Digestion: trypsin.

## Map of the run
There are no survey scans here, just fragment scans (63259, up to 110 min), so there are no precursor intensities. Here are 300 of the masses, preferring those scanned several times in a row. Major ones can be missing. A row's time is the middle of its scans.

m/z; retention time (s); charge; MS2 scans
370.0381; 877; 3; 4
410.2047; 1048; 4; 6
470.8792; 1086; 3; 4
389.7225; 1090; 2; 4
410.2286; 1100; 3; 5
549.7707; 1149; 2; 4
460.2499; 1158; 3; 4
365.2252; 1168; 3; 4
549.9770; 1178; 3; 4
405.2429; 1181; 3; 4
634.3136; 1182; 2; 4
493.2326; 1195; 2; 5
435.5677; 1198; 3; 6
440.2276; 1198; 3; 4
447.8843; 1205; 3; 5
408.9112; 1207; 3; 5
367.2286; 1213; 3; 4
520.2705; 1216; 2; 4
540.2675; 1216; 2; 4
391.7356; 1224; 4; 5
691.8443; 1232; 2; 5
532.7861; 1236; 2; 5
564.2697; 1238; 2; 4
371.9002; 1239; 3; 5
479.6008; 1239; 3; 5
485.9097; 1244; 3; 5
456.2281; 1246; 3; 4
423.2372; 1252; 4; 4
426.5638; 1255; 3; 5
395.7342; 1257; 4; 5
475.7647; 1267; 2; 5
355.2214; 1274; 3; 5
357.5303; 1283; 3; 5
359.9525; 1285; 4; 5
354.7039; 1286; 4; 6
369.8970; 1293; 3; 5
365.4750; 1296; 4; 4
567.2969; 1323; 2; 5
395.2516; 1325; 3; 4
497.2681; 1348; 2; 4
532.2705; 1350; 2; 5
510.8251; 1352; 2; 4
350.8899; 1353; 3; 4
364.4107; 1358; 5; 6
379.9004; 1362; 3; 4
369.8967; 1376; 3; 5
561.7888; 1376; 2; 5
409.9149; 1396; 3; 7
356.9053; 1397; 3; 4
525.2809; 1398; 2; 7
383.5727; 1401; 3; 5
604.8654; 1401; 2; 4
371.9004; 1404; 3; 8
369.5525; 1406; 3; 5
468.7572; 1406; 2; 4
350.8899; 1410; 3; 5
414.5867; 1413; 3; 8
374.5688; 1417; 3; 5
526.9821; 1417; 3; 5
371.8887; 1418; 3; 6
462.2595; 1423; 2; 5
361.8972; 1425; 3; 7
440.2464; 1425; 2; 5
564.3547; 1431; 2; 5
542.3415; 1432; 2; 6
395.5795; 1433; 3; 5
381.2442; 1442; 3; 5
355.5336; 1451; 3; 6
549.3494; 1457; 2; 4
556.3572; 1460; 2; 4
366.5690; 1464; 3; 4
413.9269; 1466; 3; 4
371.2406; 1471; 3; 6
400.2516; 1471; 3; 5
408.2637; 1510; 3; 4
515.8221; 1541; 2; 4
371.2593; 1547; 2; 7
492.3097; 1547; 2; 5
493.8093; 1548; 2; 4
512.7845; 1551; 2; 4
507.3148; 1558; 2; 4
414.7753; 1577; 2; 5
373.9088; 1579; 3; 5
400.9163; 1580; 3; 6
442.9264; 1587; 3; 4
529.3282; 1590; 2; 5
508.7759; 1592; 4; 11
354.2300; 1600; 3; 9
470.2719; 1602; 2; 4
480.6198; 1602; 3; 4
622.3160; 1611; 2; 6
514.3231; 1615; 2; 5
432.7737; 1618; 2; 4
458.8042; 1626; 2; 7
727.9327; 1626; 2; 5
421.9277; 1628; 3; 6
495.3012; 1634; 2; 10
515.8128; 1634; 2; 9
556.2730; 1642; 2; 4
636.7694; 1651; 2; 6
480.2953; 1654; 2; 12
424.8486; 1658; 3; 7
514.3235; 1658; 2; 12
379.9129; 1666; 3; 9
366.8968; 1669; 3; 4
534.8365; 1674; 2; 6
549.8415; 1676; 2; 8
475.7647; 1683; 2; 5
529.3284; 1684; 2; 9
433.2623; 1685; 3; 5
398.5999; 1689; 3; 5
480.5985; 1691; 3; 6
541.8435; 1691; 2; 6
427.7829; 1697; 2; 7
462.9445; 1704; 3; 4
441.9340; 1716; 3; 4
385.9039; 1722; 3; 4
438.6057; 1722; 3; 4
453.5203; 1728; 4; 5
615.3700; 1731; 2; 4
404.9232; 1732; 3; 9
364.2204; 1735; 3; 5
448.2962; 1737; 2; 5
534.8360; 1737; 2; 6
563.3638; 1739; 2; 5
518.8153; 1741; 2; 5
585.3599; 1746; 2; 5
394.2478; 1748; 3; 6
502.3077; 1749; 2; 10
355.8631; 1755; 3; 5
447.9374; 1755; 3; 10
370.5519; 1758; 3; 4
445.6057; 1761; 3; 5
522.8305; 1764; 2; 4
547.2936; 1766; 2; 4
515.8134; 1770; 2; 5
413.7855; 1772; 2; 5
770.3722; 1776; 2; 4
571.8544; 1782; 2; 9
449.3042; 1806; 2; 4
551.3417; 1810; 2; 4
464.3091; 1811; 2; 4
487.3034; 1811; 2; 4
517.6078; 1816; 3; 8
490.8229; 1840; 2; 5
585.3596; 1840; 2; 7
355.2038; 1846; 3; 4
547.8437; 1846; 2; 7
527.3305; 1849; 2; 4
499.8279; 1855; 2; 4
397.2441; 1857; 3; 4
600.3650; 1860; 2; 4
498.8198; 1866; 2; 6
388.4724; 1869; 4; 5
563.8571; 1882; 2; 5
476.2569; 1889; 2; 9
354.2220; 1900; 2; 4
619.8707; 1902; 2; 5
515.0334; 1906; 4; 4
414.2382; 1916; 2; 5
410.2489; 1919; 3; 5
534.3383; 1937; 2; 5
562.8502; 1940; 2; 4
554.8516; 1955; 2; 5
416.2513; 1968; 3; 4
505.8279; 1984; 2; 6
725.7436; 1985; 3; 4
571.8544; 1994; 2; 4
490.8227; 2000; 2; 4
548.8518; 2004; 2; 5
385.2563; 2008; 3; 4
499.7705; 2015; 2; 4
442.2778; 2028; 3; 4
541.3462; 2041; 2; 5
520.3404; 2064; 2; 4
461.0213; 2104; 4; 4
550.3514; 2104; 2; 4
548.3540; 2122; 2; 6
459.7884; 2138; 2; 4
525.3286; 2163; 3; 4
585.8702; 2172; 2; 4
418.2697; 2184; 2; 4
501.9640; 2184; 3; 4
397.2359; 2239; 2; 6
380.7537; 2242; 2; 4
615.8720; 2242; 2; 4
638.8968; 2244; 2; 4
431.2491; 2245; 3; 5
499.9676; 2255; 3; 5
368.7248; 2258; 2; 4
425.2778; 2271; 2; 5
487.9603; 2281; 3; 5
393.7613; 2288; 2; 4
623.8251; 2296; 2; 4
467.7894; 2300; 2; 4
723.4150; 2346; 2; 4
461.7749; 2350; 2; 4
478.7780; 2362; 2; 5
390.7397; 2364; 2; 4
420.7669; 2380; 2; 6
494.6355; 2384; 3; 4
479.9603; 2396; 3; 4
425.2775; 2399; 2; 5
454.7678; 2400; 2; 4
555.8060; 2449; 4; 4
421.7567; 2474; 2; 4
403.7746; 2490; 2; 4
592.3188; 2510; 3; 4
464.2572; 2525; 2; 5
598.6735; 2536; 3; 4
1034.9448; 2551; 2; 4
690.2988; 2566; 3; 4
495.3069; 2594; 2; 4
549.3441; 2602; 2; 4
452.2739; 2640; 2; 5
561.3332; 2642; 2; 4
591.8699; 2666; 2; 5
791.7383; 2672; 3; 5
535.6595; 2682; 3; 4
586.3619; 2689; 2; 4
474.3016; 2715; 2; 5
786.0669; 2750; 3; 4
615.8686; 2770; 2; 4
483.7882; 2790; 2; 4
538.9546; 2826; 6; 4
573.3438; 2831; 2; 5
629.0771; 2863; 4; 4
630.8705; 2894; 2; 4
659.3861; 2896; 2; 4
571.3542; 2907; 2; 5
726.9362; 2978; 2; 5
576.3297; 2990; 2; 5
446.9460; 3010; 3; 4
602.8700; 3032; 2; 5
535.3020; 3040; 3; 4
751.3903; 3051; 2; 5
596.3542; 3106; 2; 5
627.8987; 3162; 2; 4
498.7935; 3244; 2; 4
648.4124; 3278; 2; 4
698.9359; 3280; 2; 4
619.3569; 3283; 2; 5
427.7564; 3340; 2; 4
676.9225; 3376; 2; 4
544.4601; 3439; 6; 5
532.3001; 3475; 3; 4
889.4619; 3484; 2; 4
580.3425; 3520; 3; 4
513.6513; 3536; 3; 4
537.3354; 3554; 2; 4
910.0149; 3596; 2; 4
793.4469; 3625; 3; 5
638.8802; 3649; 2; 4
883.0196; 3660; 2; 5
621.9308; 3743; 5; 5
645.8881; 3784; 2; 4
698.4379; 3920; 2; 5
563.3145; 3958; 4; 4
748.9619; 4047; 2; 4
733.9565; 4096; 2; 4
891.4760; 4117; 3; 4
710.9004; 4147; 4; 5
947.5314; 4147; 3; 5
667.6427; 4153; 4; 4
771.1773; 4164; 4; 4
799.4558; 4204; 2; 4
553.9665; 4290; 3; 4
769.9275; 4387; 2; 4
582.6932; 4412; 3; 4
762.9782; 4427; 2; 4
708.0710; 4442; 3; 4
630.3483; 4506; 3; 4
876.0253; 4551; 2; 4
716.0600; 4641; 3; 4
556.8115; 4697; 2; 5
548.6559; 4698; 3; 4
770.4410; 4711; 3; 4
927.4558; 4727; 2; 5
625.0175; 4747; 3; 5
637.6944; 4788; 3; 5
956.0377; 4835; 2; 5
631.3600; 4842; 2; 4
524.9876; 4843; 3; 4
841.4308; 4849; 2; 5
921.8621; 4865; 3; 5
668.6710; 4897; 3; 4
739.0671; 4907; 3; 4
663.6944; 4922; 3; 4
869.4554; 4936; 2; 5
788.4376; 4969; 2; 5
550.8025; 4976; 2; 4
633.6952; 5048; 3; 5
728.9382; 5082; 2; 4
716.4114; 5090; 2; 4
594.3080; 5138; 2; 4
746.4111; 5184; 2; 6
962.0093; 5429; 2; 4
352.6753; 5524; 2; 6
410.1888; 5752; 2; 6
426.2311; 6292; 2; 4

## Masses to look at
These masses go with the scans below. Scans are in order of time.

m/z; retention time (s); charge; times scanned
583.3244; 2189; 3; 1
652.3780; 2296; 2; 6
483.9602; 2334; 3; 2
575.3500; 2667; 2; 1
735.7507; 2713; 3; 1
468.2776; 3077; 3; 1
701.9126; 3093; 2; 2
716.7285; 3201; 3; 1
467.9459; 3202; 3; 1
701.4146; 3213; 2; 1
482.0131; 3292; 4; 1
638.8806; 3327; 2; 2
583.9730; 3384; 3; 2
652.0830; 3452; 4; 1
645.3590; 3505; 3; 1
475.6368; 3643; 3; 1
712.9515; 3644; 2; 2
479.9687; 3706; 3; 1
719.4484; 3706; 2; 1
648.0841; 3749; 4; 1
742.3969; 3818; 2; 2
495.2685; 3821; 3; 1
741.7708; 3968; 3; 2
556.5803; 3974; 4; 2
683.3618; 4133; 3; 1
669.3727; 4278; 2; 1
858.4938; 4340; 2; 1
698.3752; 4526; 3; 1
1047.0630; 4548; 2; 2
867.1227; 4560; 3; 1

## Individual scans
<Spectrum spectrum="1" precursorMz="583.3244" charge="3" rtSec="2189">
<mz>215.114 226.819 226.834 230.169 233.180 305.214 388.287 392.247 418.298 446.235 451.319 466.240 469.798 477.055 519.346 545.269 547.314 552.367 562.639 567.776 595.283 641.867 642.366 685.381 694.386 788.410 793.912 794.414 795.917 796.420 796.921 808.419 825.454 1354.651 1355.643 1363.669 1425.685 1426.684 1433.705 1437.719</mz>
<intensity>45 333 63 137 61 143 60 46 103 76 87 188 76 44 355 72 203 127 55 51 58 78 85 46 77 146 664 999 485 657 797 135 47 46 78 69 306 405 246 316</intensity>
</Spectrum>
Fragment ions:
466.240	y4
595.283	y5 +E
392.247	b1 +(tmtpro)-S
469.798	b3^2+ +NK(tmtpro)
641.867	b6^2+ +NTE
685.381	b7^2+ +S
215.114	y2-NH3
305.214	intact tag
642.366	b6^2+ isotope
Proposed peptides: {"(tmtpro)-SNK(tmtpro)NTESFGR": "90%"}

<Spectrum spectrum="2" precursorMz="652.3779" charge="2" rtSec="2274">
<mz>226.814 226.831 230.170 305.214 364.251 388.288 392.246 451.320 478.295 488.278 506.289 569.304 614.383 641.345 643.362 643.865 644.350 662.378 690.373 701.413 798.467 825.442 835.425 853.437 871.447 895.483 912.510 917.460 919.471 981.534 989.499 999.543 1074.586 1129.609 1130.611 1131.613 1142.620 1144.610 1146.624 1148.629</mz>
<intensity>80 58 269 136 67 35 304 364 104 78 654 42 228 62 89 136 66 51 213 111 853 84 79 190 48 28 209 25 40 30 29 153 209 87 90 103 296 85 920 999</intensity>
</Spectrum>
Fragment ions: none
Proposed peptides: none found

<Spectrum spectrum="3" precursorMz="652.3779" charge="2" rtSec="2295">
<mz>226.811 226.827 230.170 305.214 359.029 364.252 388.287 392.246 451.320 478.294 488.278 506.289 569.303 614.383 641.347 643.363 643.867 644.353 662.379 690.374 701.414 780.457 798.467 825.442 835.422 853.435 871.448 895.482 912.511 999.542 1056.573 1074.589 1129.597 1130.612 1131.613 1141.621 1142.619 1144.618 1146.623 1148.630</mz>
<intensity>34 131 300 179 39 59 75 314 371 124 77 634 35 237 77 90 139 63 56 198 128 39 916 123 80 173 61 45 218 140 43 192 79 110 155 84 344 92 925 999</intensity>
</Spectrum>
Fragment ions: none
Proposed peptides: no confident match

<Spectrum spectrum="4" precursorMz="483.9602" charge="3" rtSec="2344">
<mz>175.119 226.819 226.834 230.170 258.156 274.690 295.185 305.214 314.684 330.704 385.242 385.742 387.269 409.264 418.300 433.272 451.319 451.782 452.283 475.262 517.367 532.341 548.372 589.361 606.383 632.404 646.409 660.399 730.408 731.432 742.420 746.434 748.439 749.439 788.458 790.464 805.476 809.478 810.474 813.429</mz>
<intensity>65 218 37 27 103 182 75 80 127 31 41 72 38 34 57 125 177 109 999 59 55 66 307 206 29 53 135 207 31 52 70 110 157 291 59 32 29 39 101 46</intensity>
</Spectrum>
Fragment ions:
451.319	y1 +K(tmtpro)
548.372	y2 +P
274.690	y2^2+
433.272	b1 +(tmtpro)-Q
532.341	b2 +V
589.361	b3 +G
660.399	b4 +A
731.432	b5 +A
788.458	b6 +G
632.404	a4
305.214	intact tag
Proposed peptides: {"(tmtpro)-QVGAAGNPK(tmtpro)": "99%"}

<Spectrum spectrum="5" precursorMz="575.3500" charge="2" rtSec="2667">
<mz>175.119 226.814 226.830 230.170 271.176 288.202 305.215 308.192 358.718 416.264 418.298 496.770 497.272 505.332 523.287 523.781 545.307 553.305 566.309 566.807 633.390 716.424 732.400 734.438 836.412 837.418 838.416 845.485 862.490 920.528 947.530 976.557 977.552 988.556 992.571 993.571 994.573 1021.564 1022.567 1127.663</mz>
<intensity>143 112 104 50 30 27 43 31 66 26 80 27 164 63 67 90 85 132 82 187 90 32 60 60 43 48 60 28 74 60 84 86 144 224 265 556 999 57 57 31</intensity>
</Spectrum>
Fragment ions:
175.119	y1 +R
288.202	y2 +L
416.264	y3 +Q
732.400	y6 +SQT
418.298	b1 +(tmtpro)-L
505.332	b2 +S
633.390	b3 +Q
734.438	b4 +T
862.490	b5 +Q
271.176	y2-NH3
716.424	b4-H2O
305.215	intact tag
Proposed peptides: {"(tmtpro)-LSQTQLR": "99%"}

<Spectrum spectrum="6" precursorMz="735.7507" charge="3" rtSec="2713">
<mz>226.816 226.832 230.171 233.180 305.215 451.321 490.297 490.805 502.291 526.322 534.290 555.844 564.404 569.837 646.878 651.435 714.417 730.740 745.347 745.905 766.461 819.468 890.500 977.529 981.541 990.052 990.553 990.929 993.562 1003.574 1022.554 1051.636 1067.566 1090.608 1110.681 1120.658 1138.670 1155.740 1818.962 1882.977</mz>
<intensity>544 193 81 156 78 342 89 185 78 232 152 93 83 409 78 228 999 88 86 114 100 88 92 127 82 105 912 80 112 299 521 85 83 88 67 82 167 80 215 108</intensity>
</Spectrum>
Fragment ions:
451.321	y1 +K(tmtpro)
564.404	y2 +L
651.435	y3 +S
766.461	y4 +D
1067.566	y7 +PGM(ox)
534.290	y7^2+
490.805	b3^2+ +(tmtpro)-K(tmtpro)NE
1051.636	b4 +A
526.322	b4^2+
1138.670	b5 +S
569.837	b5^2+
646.878	b7^2+ +PG
1003.574	y7-CH4SO
502.291	y7-CH4SO^2+
1090.608	y8-CH4SO
1120.658	b5-H2O
1110.681	a5
714.417	prec-CH4SO^3+
305.215	intact tag
Proposed peptides: {"(tmtpro)-K(tmtpro)NEASPGM(ox)DSLK(tmtpro)": "99%"}

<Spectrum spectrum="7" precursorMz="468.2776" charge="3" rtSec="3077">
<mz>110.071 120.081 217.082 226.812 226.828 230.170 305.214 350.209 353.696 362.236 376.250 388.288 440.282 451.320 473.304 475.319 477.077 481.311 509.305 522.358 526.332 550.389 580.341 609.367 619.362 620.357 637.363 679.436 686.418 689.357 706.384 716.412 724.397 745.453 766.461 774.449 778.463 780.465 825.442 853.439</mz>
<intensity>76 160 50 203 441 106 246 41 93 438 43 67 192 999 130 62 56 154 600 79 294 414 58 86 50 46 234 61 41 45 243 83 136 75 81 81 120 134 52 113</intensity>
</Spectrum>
Fragment ions:
451.320	y1 +K(tmtpro)
550.389	y2 +V
679.436	y3 +E
766.461	y4 +S
362.236	b1 +(tmtpro)-G
509.305	b2 +F
637.363	b3 +Q
724.397	b4 +S
853.439	b5 +E
706.384	b4-H2O
481.311	a2
609.367	a3
825.442	a5
217.082	int(SE)
120.081	F immonium
305.214	intact tag
Proposed peptides: {"(tmtpro)-GFQSEVK(tmtpro)": "99%"}

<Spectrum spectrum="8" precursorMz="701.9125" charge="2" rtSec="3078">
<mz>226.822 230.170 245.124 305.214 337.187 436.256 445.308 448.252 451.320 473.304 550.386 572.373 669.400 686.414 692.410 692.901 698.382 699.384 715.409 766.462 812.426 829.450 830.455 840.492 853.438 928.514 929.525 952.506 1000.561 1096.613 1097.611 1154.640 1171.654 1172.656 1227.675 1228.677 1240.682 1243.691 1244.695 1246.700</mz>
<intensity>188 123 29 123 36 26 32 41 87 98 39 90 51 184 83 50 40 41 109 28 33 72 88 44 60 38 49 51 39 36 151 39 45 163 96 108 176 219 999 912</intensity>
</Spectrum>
The same neutral mass as scan 7, at another charge and at about the same time. The peaks in common include that scan's b5, y1, y2 and y4.
Fragment ions:
451.320	y1 +K(tmtpro)
550.386	y2 +V
766.462	y4 +SE
853.438	b5
952.506	b6 +V
692.901	prec-H2O^2+
305.214	intact tag
Proposed peptides: {"(tmtpro)-GFQSEVK(tmtpro)": "90%"}

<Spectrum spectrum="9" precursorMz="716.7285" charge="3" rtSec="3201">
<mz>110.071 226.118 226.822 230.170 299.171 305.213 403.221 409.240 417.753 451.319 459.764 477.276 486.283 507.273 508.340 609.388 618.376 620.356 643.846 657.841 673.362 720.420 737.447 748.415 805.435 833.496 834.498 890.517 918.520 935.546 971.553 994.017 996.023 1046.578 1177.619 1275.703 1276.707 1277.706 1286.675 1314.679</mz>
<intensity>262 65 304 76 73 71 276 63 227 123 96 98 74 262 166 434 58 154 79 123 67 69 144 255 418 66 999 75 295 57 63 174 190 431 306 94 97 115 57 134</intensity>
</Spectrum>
Fragment ions:
451.319	y1 +K(tmtpro)
508.340	y2 +G
609.388	y3 +T
737.447	y4 +Q
834.498	y5 +P
417.753	y5^2+
971.553	y6 +H
486.283	y6^2+
507.273	b2 +(tmtpro)-SD
620.356	b3 +I
748.415	b4 +Q
805.435	b5 +G
918.520	b6 +L
1046.578	b7 +Q
1177.619	b8 +M
1314.679	b9 +H
657.841	b9^2+
720.420	y4-NH3
409.240	y5-NH3^2+
477.276	y6-H2O^2+
1286.675	a9
226.118	int(PQ)
299.171	int(IQG)
110.071	H immonium
305.213	intact tag
Proposed peptides: {"(tmtpro)-SDIQGLQMHPQTGK(tmtpro)": "99%"}

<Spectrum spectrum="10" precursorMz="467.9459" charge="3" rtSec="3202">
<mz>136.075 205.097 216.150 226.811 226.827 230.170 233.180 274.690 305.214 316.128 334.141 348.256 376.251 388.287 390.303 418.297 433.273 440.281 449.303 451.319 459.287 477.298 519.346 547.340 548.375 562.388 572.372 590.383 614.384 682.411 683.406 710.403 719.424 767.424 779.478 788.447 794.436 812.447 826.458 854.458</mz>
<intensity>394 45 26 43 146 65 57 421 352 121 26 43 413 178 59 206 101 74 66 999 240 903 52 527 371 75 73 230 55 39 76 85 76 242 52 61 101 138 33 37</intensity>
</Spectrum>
Fragment ions:
451.319	y1 +K(tmtpro)
548.375	y2 +P
274.690	y2^2+
418.297	b1 +(tmtpro)-L
547.340	b2 +E
710.403	b3 +Y
767.424	b4 +G
854.458	b5 +S
390.303	a1
519.346	a2
682.411	a3
826.458	a5
136.075	Y immonium
305.214	intact tag
Proposed peptides: {"(tmtpro)-LEYGSPK(tmtpro)": "99%"}

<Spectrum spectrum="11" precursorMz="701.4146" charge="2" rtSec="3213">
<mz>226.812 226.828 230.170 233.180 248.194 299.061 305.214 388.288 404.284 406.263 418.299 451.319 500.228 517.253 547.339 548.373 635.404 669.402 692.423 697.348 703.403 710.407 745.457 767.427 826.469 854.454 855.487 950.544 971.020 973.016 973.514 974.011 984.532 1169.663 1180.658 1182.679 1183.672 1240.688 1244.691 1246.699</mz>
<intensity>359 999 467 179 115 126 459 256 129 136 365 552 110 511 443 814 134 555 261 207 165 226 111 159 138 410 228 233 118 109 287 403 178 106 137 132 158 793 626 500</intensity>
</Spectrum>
The same neutral mass as scan 10, in a different charge state and at about the same time. Shared peaks include scan 10's b1, b2, b3, b4, b5, y1 and y2.
Fragment ions:
451.319	y1 +K(tmtpro)
548.373	y2 +P
635.404	y3 +S
692.423	y4 +G
855.487	y5 +Y
984.532	y6 +E
418.299	b1 +(tmtpro)-L
547.339	b2 +E
710.407	b3 +Y
767.427	b4 +G
854.454	b5 +S
305.214	intact tag
Proposed peptides: {"(tmtpro)-LEYGSPK(tmtpro)": "99%"}

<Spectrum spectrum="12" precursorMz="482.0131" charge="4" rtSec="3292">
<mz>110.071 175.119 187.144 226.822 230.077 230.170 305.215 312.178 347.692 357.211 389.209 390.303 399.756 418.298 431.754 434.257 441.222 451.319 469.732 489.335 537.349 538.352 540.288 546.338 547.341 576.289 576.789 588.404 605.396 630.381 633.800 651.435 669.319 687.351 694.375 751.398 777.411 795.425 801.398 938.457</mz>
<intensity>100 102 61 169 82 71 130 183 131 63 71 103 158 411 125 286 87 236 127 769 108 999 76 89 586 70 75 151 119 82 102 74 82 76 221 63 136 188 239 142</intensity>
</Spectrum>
Fragment ions:
175.119	y1 +R
312.178	y2 +H
441.222	y3 +E
540.288	y4 +V
687.351	y5 +F
801.398	y6 +N
938.457	y7 +H
469.732	y7^2+
576.289	y9^2+ +NV
633.800	y10^2+ +N(deam)
669.319	y11^2+ +A
418.298	b1 +(tmtpro)-L
489.335	b2 +A
588.404	b3 +V
390.303	a1
110.071	H immonium
305.215	intact tag
576.789	y9^2+ isotope
Proposed peptides: {"(tmtpro)-LAVAN(deam)NVHNFVEHR": "75%", "(tmtpro)-LAVANN(deam)VHNFVEHR": "20%"}
Too few site-determining ions to place the modification firmly.

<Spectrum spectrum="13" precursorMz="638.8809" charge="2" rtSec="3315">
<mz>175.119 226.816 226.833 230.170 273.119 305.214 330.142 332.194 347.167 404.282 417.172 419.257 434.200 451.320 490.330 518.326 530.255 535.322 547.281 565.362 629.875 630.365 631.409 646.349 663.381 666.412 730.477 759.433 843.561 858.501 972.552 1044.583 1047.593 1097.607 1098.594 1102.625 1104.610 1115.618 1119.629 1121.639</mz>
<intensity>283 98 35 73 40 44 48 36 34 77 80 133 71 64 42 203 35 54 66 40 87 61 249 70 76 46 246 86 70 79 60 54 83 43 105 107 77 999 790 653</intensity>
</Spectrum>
Fragment ions:
175.119	y1 +R
347.167	y3 +GD
434.200	y4 +S
547.281	y5 +I
646.349	y6 +V
759.433	y7 +I
858.501	y8 +V
419.257	b1 +(tmtpro)-N
518.326	b2 +V
631.409	b3 +I
730.477	b4 +V
843.561	b5 +I
273.119	y2-NH3
330.142	y3-NH3
417.172	y4-NH3
530.255	y5-NH3
490.330	a2
629.875	prec-H2O^2+
630.365	prec-NH3^2+
305.214	intact tag
Proposed peptides: {"(tmtpro)-NVIVISGDR": "99%"}

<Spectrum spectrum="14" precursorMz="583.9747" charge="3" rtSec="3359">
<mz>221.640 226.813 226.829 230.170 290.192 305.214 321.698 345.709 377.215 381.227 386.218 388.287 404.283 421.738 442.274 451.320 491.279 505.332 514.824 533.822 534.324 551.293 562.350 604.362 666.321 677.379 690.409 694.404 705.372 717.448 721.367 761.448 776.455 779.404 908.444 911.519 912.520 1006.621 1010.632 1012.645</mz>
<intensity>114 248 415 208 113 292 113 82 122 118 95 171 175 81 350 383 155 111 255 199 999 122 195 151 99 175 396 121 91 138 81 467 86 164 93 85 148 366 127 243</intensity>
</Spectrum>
Fragment ions:
551.293	y4
666.321	y5 +D
779.404	y6 +I
908.444	y7 +E
442.274	b1 +(tmtpro)-H
221.640	b1^2+
321.698	b3^2+ +LS
386.218	b4^2+ +E
421.738	b5^2+ +A
377.215	b4-H2O^2+
305.214	intact tag
Proposed peptides: {"(tmtpro)-HLSEAEIDNYVR": "99%"}

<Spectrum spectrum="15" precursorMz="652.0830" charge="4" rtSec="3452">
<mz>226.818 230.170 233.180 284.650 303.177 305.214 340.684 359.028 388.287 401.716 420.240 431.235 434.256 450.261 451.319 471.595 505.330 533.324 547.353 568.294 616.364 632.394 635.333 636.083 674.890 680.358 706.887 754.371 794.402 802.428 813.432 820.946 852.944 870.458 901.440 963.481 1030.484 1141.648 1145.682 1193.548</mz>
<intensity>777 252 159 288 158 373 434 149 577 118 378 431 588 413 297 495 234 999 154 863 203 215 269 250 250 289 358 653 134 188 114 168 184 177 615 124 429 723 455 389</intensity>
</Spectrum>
Fragment ions:
303.177	y2 +QR
431.235	y3 +Q
568.294	y4 +H
284.650	y4^2+
754.371	y5 +W
901.440	y6 +F
1030.484	y7 +E
1193.548	y8 +Y
813.432	y9^2+ +K(tmtpro)
963.481	y12^2+ +ADN
434.256	b1 +(tmtpro)-E
533.324	b2 +V
680.358	b3 +M(ox)
706.887	b7^2+
852.944	b9^2+ +YE
616.364	b3-CH4SO
802.428	b5-CH4SO
505.330	a2
636.083	prec-CH4SO^4+
547.353	int(NK(tmtpro))
305.214	intact tag
Proposed peptides: {"(tmtpro)-EVM(ox)ADNK(tmtpro)YEFWHQQR": "99%"}

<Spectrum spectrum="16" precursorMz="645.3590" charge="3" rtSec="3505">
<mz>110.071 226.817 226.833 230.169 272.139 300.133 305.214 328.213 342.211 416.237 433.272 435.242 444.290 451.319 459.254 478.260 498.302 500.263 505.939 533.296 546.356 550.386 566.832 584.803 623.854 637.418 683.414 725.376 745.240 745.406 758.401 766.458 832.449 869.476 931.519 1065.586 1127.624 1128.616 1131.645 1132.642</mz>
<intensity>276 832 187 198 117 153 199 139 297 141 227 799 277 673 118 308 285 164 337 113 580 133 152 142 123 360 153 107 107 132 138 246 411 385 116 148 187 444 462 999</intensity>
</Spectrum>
Fragment ions:
451.319	y1 +K(tmtpro)
550.386	y2 +V
637.418	y3 +S
766.458	y4 +E
1065.586	y6 +PW(ox)
533.296	y6^2+
433.272	b1 +(tmtpro)-Q
546.356	b2 +L
683.414	b3 +H
342.211	b3^2+
869.476	b5 +AD
435.242	b5^2+
584.803	b7^2+ +PW(ox)
110.071	H immonium
305.214	intact tag
Proposed peptides: {"(tmtpro)-QLHADPW(ox)ESVK(tmtpro)": "65%", "(tmtpro)-QLHADP(ox)WESVK(tmtpro)": "10%"}
Too few site-determining ions to place the modification firmly.

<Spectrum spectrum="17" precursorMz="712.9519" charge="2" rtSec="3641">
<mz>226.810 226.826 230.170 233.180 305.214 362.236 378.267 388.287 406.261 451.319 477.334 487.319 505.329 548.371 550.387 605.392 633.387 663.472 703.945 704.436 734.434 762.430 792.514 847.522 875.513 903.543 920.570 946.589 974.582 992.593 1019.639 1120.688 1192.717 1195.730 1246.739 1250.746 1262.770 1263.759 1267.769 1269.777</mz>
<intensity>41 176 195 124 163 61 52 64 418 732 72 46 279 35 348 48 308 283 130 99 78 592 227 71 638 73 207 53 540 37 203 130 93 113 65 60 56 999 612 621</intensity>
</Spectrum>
Fragment ions:
451.319	y1 +K(tmtpro)
550.387	y2 +V
663.472	y3 +L
792.514	y4 +E
920.570	y5 +Q
1019.639	y6 +V
406.261	b1 +(tmtpro)-T
505.329	b2 +V
633.387	b3 +Q
762.430	b4 +E
875.513	b5 +L
974.582	b6 +V
903.543	y5-NH3
487.319	b2-H2O
378.267	a1
477.334	a2
605.392	a3
734.434	a4
847.522	a5
946.589	a6
703.945	prec-H2O^2+
704.436	prec-NH3^2+
305.214	intact tag
Proposed peptides: {"(tmtpro)-TVQELVK(tmtpro)": "99%"}

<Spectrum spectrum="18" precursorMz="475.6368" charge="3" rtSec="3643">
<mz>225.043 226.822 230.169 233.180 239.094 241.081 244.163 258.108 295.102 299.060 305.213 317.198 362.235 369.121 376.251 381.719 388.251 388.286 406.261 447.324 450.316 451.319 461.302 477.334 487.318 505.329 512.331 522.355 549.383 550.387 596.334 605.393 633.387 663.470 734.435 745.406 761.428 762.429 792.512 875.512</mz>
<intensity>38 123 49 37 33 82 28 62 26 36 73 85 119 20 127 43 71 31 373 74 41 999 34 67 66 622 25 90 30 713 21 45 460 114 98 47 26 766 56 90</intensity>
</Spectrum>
Same neutral mass as scan 17, at another charge and at about the same time. Shared peaks include that scan's b2, b3, b4, b5, y1, y2, y3 and y4.
Fragment ions:
451.319	y1 +K(tmtpro)
550.387	y2 +V
663.470	y3 +L
792.512	y4 +E
406.261	b1 +(tmtpro)-T
505.329	b2 +V
633.387	b3 +Q
762.429	b4 +E
875.512	b5 +L
388.251	y4-NH3^2+
487.318	b2-H2O
745.406	b4-NH3
477.334	a2
605.393	a3
734.435	a4
258.108	int(QE)
305.213	intact tag
Proposed peptides: {"(tmtpro)-TVQELVK(tmtpro)": "99%"}

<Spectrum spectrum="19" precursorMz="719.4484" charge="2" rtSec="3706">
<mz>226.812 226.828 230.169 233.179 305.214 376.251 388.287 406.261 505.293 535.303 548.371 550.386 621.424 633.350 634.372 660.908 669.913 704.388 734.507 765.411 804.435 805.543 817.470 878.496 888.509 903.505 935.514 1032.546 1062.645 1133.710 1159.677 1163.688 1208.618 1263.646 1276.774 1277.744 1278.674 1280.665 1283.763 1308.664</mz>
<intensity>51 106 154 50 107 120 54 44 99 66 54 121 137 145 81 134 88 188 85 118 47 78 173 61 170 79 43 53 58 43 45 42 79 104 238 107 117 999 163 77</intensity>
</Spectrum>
Fragment ions:
550.386	y2 +K(tmtpro)V
621.424	y3 +A
734.507	y4 +L
805.543	y5 +A
1062.645	y7 +EQ
376.251	b1 +(tmtpro)-A
505.293	b2 +E
633.350	b3 +Q
704.388	b4 +A
817.470	b5 +L
888.509	b6 +A
660.908	b7^2+ +K(tmtpro)
305.214	intact tag
Proposed peptides: {"(tmtpro)-AEQALAK(tmtpro)V": "99%"}
Likely interfering peptide: (tmtpro)-TEVMLGQSLR [z=2] - b2 535.303, b3 634.372, b4 765.411, y7 804.435, b5 878.496, y8 903.505, b6 935.514, y9 1032.546

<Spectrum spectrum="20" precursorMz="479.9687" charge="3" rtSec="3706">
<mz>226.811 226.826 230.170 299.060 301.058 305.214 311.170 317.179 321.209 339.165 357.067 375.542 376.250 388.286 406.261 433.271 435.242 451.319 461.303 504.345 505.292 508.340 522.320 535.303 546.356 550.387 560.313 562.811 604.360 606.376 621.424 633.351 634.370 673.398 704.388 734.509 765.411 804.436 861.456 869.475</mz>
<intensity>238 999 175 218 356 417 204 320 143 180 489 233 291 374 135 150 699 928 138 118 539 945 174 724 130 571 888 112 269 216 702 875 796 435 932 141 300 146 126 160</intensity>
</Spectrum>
The same neutral mass as scan 19, in a different charge state and at about the same time. Shared peaks include scan 19's b1, b2, b3, b4, y2, y3 and y4.
Fragment ions:
550.387	y2 +K(tmtpro)V
621.424	y3 +A
734.509	y4 +L
376.250	b1 +(tmtpro)-A
505.292	b2 +E
633.351	b3 +Q
704.388	b4 +A
305.214	intact tag
Proposed peptides: {"(tmtpro)-AEQALAK(tmtpro)V": "99%"}

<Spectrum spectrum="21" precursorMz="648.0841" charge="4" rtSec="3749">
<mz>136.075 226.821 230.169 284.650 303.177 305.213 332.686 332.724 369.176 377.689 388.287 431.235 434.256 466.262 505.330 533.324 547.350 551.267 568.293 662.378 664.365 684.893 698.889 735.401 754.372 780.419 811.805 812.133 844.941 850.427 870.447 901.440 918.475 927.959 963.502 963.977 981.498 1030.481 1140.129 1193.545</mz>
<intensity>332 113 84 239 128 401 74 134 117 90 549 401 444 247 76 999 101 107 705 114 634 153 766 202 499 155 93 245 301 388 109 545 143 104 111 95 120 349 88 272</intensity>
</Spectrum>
Compared with scan 15, this peptide measures about 16.00 Da lighter. Recurring here: that scan's y2, y3, y4, y4^2+, y5, y6, y7 and y8. Moved by the same mass, divided by the ion's charge: scan 15's b3 to 664.365, b7^2+ to 698.889, b9^2+ to 844.941.
Fragment ions:
303.177	y2 +QR
431.235	y3 +Q
568.293	y4 +H
284.650	y4^2+
754.372	y5 +W
377.689	y5^2+
901.440	y6 +F
1030.481	y7 +E
1193.545	y8 +Y
870.447	y10^2+ +NK(tmtpro)
927.959	y11^2+ +D
434.256	b1 +(tmtpro)-E
533.324	b2 +V
664.365	b3 +M
735.401	b4 +A
850.427	b5 +D
698.889	b7^2+ +NK(tmtpro)
780.419	b8^2+ +Y
844.941	b9^2+ +E
918.475	b10^2+ +F
551.267	y4-NH3
369.176	y5-NH3^2+
505.330	a2
547.350	int(NK(tmtpro))
662.378	int(DNK(tmtpro))
136.075	Y immonium
305.213	intact tag
Proposed peptides: {"(tmtpro)-EVMADNK(tmtpro)YEFWHQQR": "99%"}

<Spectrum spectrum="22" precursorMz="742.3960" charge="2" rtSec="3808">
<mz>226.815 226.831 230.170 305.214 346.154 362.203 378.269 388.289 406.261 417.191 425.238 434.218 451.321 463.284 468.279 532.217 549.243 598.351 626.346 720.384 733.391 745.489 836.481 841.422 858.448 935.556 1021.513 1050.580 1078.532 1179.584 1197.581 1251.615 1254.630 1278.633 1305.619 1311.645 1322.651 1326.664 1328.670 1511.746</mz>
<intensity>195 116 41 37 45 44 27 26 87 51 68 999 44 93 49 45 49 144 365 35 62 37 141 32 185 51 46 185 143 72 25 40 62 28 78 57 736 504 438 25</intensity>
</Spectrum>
Fragment ions:
434.218	y4
549.243	y5 +D
858.448	y8 +PLV
1021.513	y9 +Y
1078.532	y10 +G
406.261	b1 +(tmtpro)-T
463.284	b2 +G
626.346	b3 +Y
836.481	b5 +PL
935.556	b6 +V
1050.580	b7 +D
346.154	y3-NH3
417.191	y4-NH3
532.217	y5-NH3
841.422	y8-NH3
378.269	a1
598.351	a3
733.391	prec-H2O^2+
425.238	int(PLVD)
305.214	intact tag
Proposed peptides: {"(tmtpro)-TGYPLVDAGMR": "99%"}

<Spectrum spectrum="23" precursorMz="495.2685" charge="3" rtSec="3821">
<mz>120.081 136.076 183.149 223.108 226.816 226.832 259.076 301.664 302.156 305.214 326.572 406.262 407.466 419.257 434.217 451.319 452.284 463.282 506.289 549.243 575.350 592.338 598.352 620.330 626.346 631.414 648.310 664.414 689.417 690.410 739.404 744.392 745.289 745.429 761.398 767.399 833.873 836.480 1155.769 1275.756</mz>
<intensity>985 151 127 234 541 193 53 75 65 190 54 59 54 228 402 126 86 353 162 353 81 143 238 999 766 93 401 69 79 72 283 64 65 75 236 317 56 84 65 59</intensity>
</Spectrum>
Same neutral mass as scan 22, in a different charge state and at about the same time. Recurring here: that scan's b1, b2, b3, b5, y4 and y5.
Fragment ions:
434.217	y4
549.243	y5 +D
648.310	y6 +V
761.398	y7 +L
406.262	b1 +(tmtpro)-T
463.282	b2 +G
626.346	b3 +Y
836.480	b5 +PL
598.352	a3
136.076	Y immonium
305.214	intact tag
Proposed peptides: {"(tmtpro)-TGYPLVDAGMR": "99%"}

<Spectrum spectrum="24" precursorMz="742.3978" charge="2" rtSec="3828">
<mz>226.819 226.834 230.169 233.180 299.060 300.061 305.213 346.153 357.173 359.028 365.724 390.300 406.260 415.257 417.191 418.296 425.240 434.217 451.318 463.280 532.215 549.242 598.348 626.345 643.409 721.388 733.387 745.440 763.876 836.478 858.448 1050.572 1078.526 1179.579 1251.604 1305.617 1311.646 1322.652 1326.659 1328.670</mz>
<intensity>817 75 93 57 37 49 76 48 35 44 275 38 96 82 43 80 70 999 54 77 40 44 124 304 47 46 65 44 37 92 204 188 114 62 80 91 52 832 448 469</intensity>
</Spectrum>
The same neutral mass as scan 23, in a different charge state and at about the same time. Recurring here: scan 23's b1, b2, b3, b5, y4 and y5.
Fragment ions:
434.217	y4
549.242	y5 +D
858.448	y8 +PLV
1078.526	y10 +GY
406.260	b1 +(tmtpro)-T
463.280	b2 +G
626.345	b3 +Y
836.478	b5 +PL
1050.572	b7 +VD
346.153	y3-NH3
417.191	y4-NH3
532.215	y5-NH3
598.348	a3
733.387	prec-H2O^2+
425.240	int(PLVD)
305.213	intact tag
Proposed peptides: {"(tmtpro)-TGYPLVDAGMR": "99%"}

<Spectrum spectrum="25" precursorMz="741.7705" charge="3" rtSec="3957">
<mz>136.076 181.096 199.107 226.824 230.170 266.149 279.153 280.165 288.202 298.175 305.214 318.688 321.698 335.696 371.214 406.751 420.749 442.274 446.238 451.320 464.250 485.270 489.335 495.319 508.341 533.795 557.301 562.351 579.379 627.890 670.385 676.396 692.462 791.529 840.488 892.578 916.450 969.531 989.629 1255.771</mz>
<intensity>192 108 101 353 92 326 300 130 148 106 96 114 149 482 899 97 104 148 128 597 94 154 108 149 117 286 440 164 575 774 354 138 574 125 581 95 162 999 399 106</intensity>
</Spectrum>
Fragment ions:
451.320	y1 +K(tmtpro)
579.379	y2 +Q
692.462	y3 +L
791.529	y4 +V
892.578	y5 +T
989.629	y6 +P
495.319	y6^2+
627.890	y9^2+ +PPA
442.274	b1 +(tmtpro)-H
557.301	b2 +D
279.153	b2^2+
670.385	b3 +L
335.696	b3^2+
371.214	b4^2+ +A
840.488	b5 +V
420.749	b5^2+
969.531	b6 +E
485.270	b6^2+
533.795	b7^2+ +P
562.351	y2-NH3
181.096	int(PT-H2O)
199.107	int(PT)
266.149	int(PPA)
280.165	int(PTV-H2O)
298.175	int(PTV)
464.250	int(PPAPT)
305.214	intact tag
Proposed peptides: {"(tmtpro)-HDLAVEPPAPTVLQK(tmtpro)": "99%"}

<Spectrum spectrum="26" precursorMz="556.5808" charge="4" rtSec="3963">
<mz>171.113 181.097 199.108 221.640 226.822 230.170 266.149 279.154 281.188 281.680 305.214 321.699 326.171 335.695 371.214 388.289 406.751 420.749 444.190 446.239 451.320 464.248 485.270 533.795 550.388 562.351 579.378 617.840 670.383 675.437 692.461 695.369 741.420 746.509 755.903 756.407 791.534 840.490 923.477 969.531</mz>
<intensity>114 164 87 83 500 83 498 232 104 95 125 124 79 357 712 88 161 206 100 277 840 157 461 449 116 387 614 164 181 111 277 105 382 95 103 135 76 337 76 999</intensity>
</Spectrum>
The same neutral mass as scan 25, in a different charge state and at about the same time. Recurring here: scan 25's b5^2+, b6, b6^2+, b7^2+, y1, y2, y3 and y4.
Fragment ions:
451.320	y1 +K(tmtpro)
579.378	y2 +Q
692.461	y3 +L
791.534	y4 +V
221.640	b1^2+ +(tmtpro)-H
279.154	b2^2+ +D
670.383	b3 +L
335.695	b3^2+
741.420	b4 +A
371.214	b4^2+
840.490	b5 +V
420.749	b5^2+
969.531	b6 +E
485.270	b6^2+
533.795	b7^2+ +P
617.840	b9^2+ +PA
562.351	y2-NH3
281.680	y2-NH3^2+
675.437	y3-NH3
171.113	int(AV)
181.097	int(PT-H2O)
199.108	int(PT)
266.149	int(PPA)
326.171	int(VEP)
464.248	int(PPAPT)
305.214	intact tag
Proposed peptides: {"(tmtpro)-HDLAVEPPAPTVLQK(tmtpro)": "99%"}

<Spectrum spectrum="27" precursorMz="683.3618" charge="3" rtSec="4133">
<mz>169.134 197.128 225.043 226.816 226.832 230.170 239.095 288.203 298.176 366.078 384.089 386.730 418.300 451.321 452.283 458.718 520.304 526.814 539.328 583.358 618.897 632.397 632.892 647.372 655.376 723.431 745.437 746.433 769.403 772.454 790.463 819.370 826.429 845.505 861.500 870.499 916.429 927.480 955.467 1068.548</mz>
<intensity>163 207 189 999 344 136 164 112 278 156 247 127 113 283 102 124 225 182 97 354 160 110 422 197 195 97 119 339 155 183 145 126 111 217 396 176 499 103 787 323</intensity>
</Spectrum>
Fragment ions:
819.370	y8
916.429	y9 +P
458.718	y9^2+
418.300	b1 +(tmtpro)-L
632.397	b3 +VD
790.463	b5 +GT
861.500	b6 +A
772.454	b5-H2O
Proposed peptides: {"(tmtpro)-LVDGTAISAPGGGSAEWR": "90%"}

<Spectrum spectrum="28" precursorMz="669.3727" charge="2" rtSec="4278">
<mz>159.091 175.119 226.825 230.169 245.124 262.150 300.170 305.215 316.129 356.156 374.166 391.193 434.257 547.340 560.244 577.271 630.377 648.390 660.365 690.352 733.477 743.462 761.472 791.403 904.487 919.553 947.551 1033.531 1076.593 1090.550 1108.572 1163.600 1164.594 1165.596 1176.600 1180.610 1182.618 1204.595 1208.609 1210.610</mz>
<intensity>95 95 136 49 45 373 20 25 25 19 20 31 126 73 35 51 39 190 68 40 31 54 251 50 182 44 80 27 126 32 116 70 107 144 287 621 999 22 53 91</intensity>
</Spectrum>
Fragment ions:
175.119	y1 +R
262.150	y2 +S
391.193	y3 +E
577.271	y4 +W
690.352	y5 +L
791.403	y6 +T
904.487	y7 +L
434.257	b1 +(tmtpro)-E
547.340	b2 +L
648.390	b3 +T
761.472	b4 +L
947.551	b5 +W
1076.593	b6 +E
245.124	y2-NH3
374.166	y3-NH3
560.244	y4-NH3
630.377	b3-H2O
743.462	b4-H2O
733.477	a4
919.553	a5
660.365	prec-H2O^2+
300.170	int(LW)
316.129	int(WE)
159.091	W immonium
305.215	intact tag
Proposed peptides: {"(tmtpro)-ELTLWESR": "99%"}

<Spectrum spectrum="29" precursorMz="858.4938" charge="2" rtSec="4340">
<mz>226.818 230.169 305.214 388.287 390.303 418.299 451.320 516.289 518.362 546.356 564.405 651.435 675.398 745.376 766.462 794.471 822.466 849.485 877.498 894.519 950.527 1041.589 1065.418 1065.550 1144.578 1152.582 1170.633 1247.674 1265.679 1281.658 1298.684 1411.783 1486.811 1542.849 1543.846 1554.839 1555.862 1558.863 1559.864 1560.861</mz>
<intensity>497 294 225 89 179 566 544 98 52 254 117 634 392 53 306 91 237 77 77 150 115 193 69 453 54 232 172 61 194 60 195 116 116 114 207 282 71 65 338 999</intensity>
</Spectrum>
Fragment ions:
451.320	y1 +K(tmtpro)
564.405	y2 +L
651.435	y3 +S
766.462	y4 +D
894.519	y5 +Q
1041.589	y6 +F
1170.633	y7 +E
1298.684	y8 +Q
418.299	b1 +(tmtpro)-L
546.356	b2 +Q
675.398	b3 +E
822.466	b4 +F
950.527	b5 +Q
1065.550	b6 +D
1152.582	b7 +S
1265.679	b8 +L
877.498	y5-NH3
1281.658	y8-NH3
390.303	a1
518.362	a2
794.471	a4
849.485	prec-H2O^2+
305.214	intact tag
Proposed peptides: {"(tmtpro)-LQEFQDSLK(tmtpro)": "99%"}

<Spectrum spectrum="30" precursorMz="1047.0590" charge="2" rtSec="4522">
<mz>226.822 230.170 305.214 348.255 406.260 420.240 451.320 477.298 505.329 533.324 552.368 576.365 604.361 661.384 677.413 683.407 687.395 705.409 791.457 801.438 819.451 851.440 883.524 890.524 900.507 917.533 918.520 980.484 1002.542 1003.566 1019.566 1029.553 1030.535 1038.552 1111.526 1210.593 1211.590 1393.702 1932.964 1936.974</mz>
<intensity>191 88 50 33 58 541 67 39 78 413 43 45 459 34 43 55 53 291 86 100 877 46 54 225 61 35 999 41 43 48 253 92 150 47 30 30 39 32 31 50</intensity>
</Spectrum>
Fragment ions:
451.320	y1 +K(tmtpro)
552.368	y2 +T
683.407	y3 +M
883.524	y5 +SL
406.260	b1 +(tmtpro)-T
477.298	b2 +A
851.440	b6
980.484	b7 +E
1111.526	b8 +M
1210.593	b9 +V
1038.552	prec-NH3^2+
305.214	intact tag
1211.590	b9 isotope
Proposed peptides: {"(tmtpro)-TAATSDEMVSLMTK(tmtpro)": "90%"}

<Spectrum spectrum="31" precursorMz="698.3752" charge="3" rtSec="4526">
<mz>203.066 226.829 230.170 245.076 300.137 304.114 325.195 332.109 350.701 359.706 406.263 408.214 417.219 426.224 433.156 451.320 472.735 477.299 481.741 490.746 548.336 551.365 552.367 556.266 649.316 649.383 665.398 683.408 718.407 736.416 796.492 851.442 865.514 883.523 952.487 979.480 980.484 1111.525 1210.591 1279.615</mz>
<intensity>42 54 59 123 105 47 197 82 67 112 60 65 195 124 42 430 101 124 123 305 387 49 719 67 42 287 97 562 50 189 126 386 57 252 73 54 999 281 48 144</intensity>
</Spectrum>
The same neutral mass as scan 30, at another charge and at about the same time. The peaks in common include that scan's b6, b7, b8, b9, y1, y2, y3 and y5.
Fragment ions:
451.320	y1 +K(tmtpro)
552.367	y2 +T
683.408	y3 +M
796.492	y4 +L
883.523	y5 +S
406.263	b1 +(tmtpro)-T
477.299	b2 +A
548.336	b3 +A
649.383	b4 +T
736.416	b5 +S
851.442	b6 +D
980.484	b7 +E
1111.525	b8 +M
1210.591	b9 +V
665.398	y3-H2O
865.514	y5-H2O
718.407	b5-H2O
1279.615	b10-H2O
952.487	a7
203.066	int(SD)
245.076	int(DE)
304.114	int(TSD)
332.109	int(SDE)
433.156	int(TSDE)
Proposed peptides: {"(tmtpro)-TAATSDEMVSLMTK(tmtpro)": "99%"}

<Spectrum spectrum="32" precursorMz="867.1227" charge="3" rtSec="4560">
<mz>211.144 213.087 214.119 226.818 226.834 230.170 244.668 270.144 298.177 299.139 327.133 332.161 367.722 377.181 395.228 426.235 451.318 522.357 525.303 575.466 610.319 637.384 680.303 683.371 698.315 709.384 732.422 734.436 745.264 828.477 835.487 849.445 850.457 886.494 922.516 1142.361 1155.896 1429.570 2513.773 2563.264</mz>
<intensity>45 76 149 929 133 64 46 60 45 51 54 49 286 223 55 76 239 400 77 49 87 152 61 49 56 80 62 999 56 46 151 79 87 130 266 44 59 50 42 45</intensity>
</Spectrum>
Fragment ions:
451.318	y1 +K(tmtpro)
522.357	y2 +A
637.384	y3 +D
734.436	y4 +P
367.722	y4^2+
835.487	y5 +T
922.516	y6 +S
214.119	b2 +VN
377.181	b3 +Y
698.315	b6 +YGT
680.303	b6-H2O
211.144	int(PL)
213.087	int(PD)
298.177	int(SPL)
299.139	int(YY-CO)
327.133	int(YY)
395.228	int(PSPL)
426.235	int(PLSQ)
525.303	int(PLSQV)
610.319	int(PSPLSQ)
Proposed peptides: {"VNYYGTPSPLSQVASISTPDAK(tmtpro)": "90%"}

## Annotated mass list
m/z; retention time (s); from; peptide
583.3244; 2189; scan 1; (tmtpro)-SNK(tmtpro)NTESFGR
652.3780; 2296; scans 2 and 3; unassigned
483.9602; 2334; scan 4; (tmtpro)-QVGAAGNPK(tmtpro)
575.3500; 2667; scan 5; (tmtpro)-LSQTQLR
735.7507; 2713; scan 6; (tmtpro)-K(tmtpro)NEASPGM(ox)DSLK(tmtpro)
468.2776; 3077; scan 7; (tmtpro)-GFQSEVK(tmtpro)
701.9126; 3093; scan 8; (tmtpro)-GFQSEVK(tmtpro)
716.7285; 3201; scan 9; (tmtpro)-SDIQGLQMHPQTGK(tmtpro)
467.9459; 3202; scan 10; (tmtpro)-LEYGSPK(tmtpro)
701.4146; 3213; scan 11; (tmtpro)-LEYGSPK(tmtpro)
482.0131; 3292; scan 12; (tmtpro)-LAVAN(deam)NVHNFVEHR (site uncertain)
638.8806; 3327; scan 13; (tmtpro)-NVIVISGDR
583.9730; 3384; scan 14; (tmtpro)-HLSEAEIDNYVR
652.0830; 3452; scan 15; (tmtpro)-EVM(ox)ADNK(tmtpro)YEFWHQQR
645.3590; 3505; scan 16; (tmtpro)-QLHADPW(ox)ESVK(tmtpro) (uncertain)
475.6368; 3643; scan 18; (tmtpro)-TVQELVK(tmtpro)
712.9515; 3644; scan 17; (tmtpro)-TVQELVK(tmtpro)
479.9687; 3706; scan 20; (tmtpro)-AEQALAK(tmtpro)V
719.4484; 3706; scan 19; (tmtpro)-AEQALAK(tmtpro)V
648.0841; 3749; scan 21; (tmtpro)-EVMADNK(tmtpro)YEFWHQQR
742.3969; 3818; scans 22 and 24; (tmtpro)-TGYPLVDAGMR
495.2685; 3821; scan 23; (tmtpro)-TGYPLVDAGMR
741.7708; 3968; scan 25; (tmtpro)-HDLAVEPPAPTVLQK(tmtpro)
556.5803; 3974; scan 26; (tmtpro)-HDLAVEPPAPTVLQK(tmtpro)
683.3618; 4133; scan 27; (tmtpro)-LVDGTAISAPGGGSAEWR
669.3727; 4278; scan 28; (tmtpro)-ELTLWESR
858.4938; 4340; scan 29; (tmtpro)-LQEFQDSLK(tmtpro)
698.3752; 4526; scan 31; (tmtpro)-TAATSDEMVSLMTK(tmtpro)
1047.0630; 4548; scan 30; (tmtpro)-TAATSDEMVSLMTK(tmtpro)
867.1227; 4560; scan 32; VNYYGTPSPLSQVASISTPDAK(tmtpro)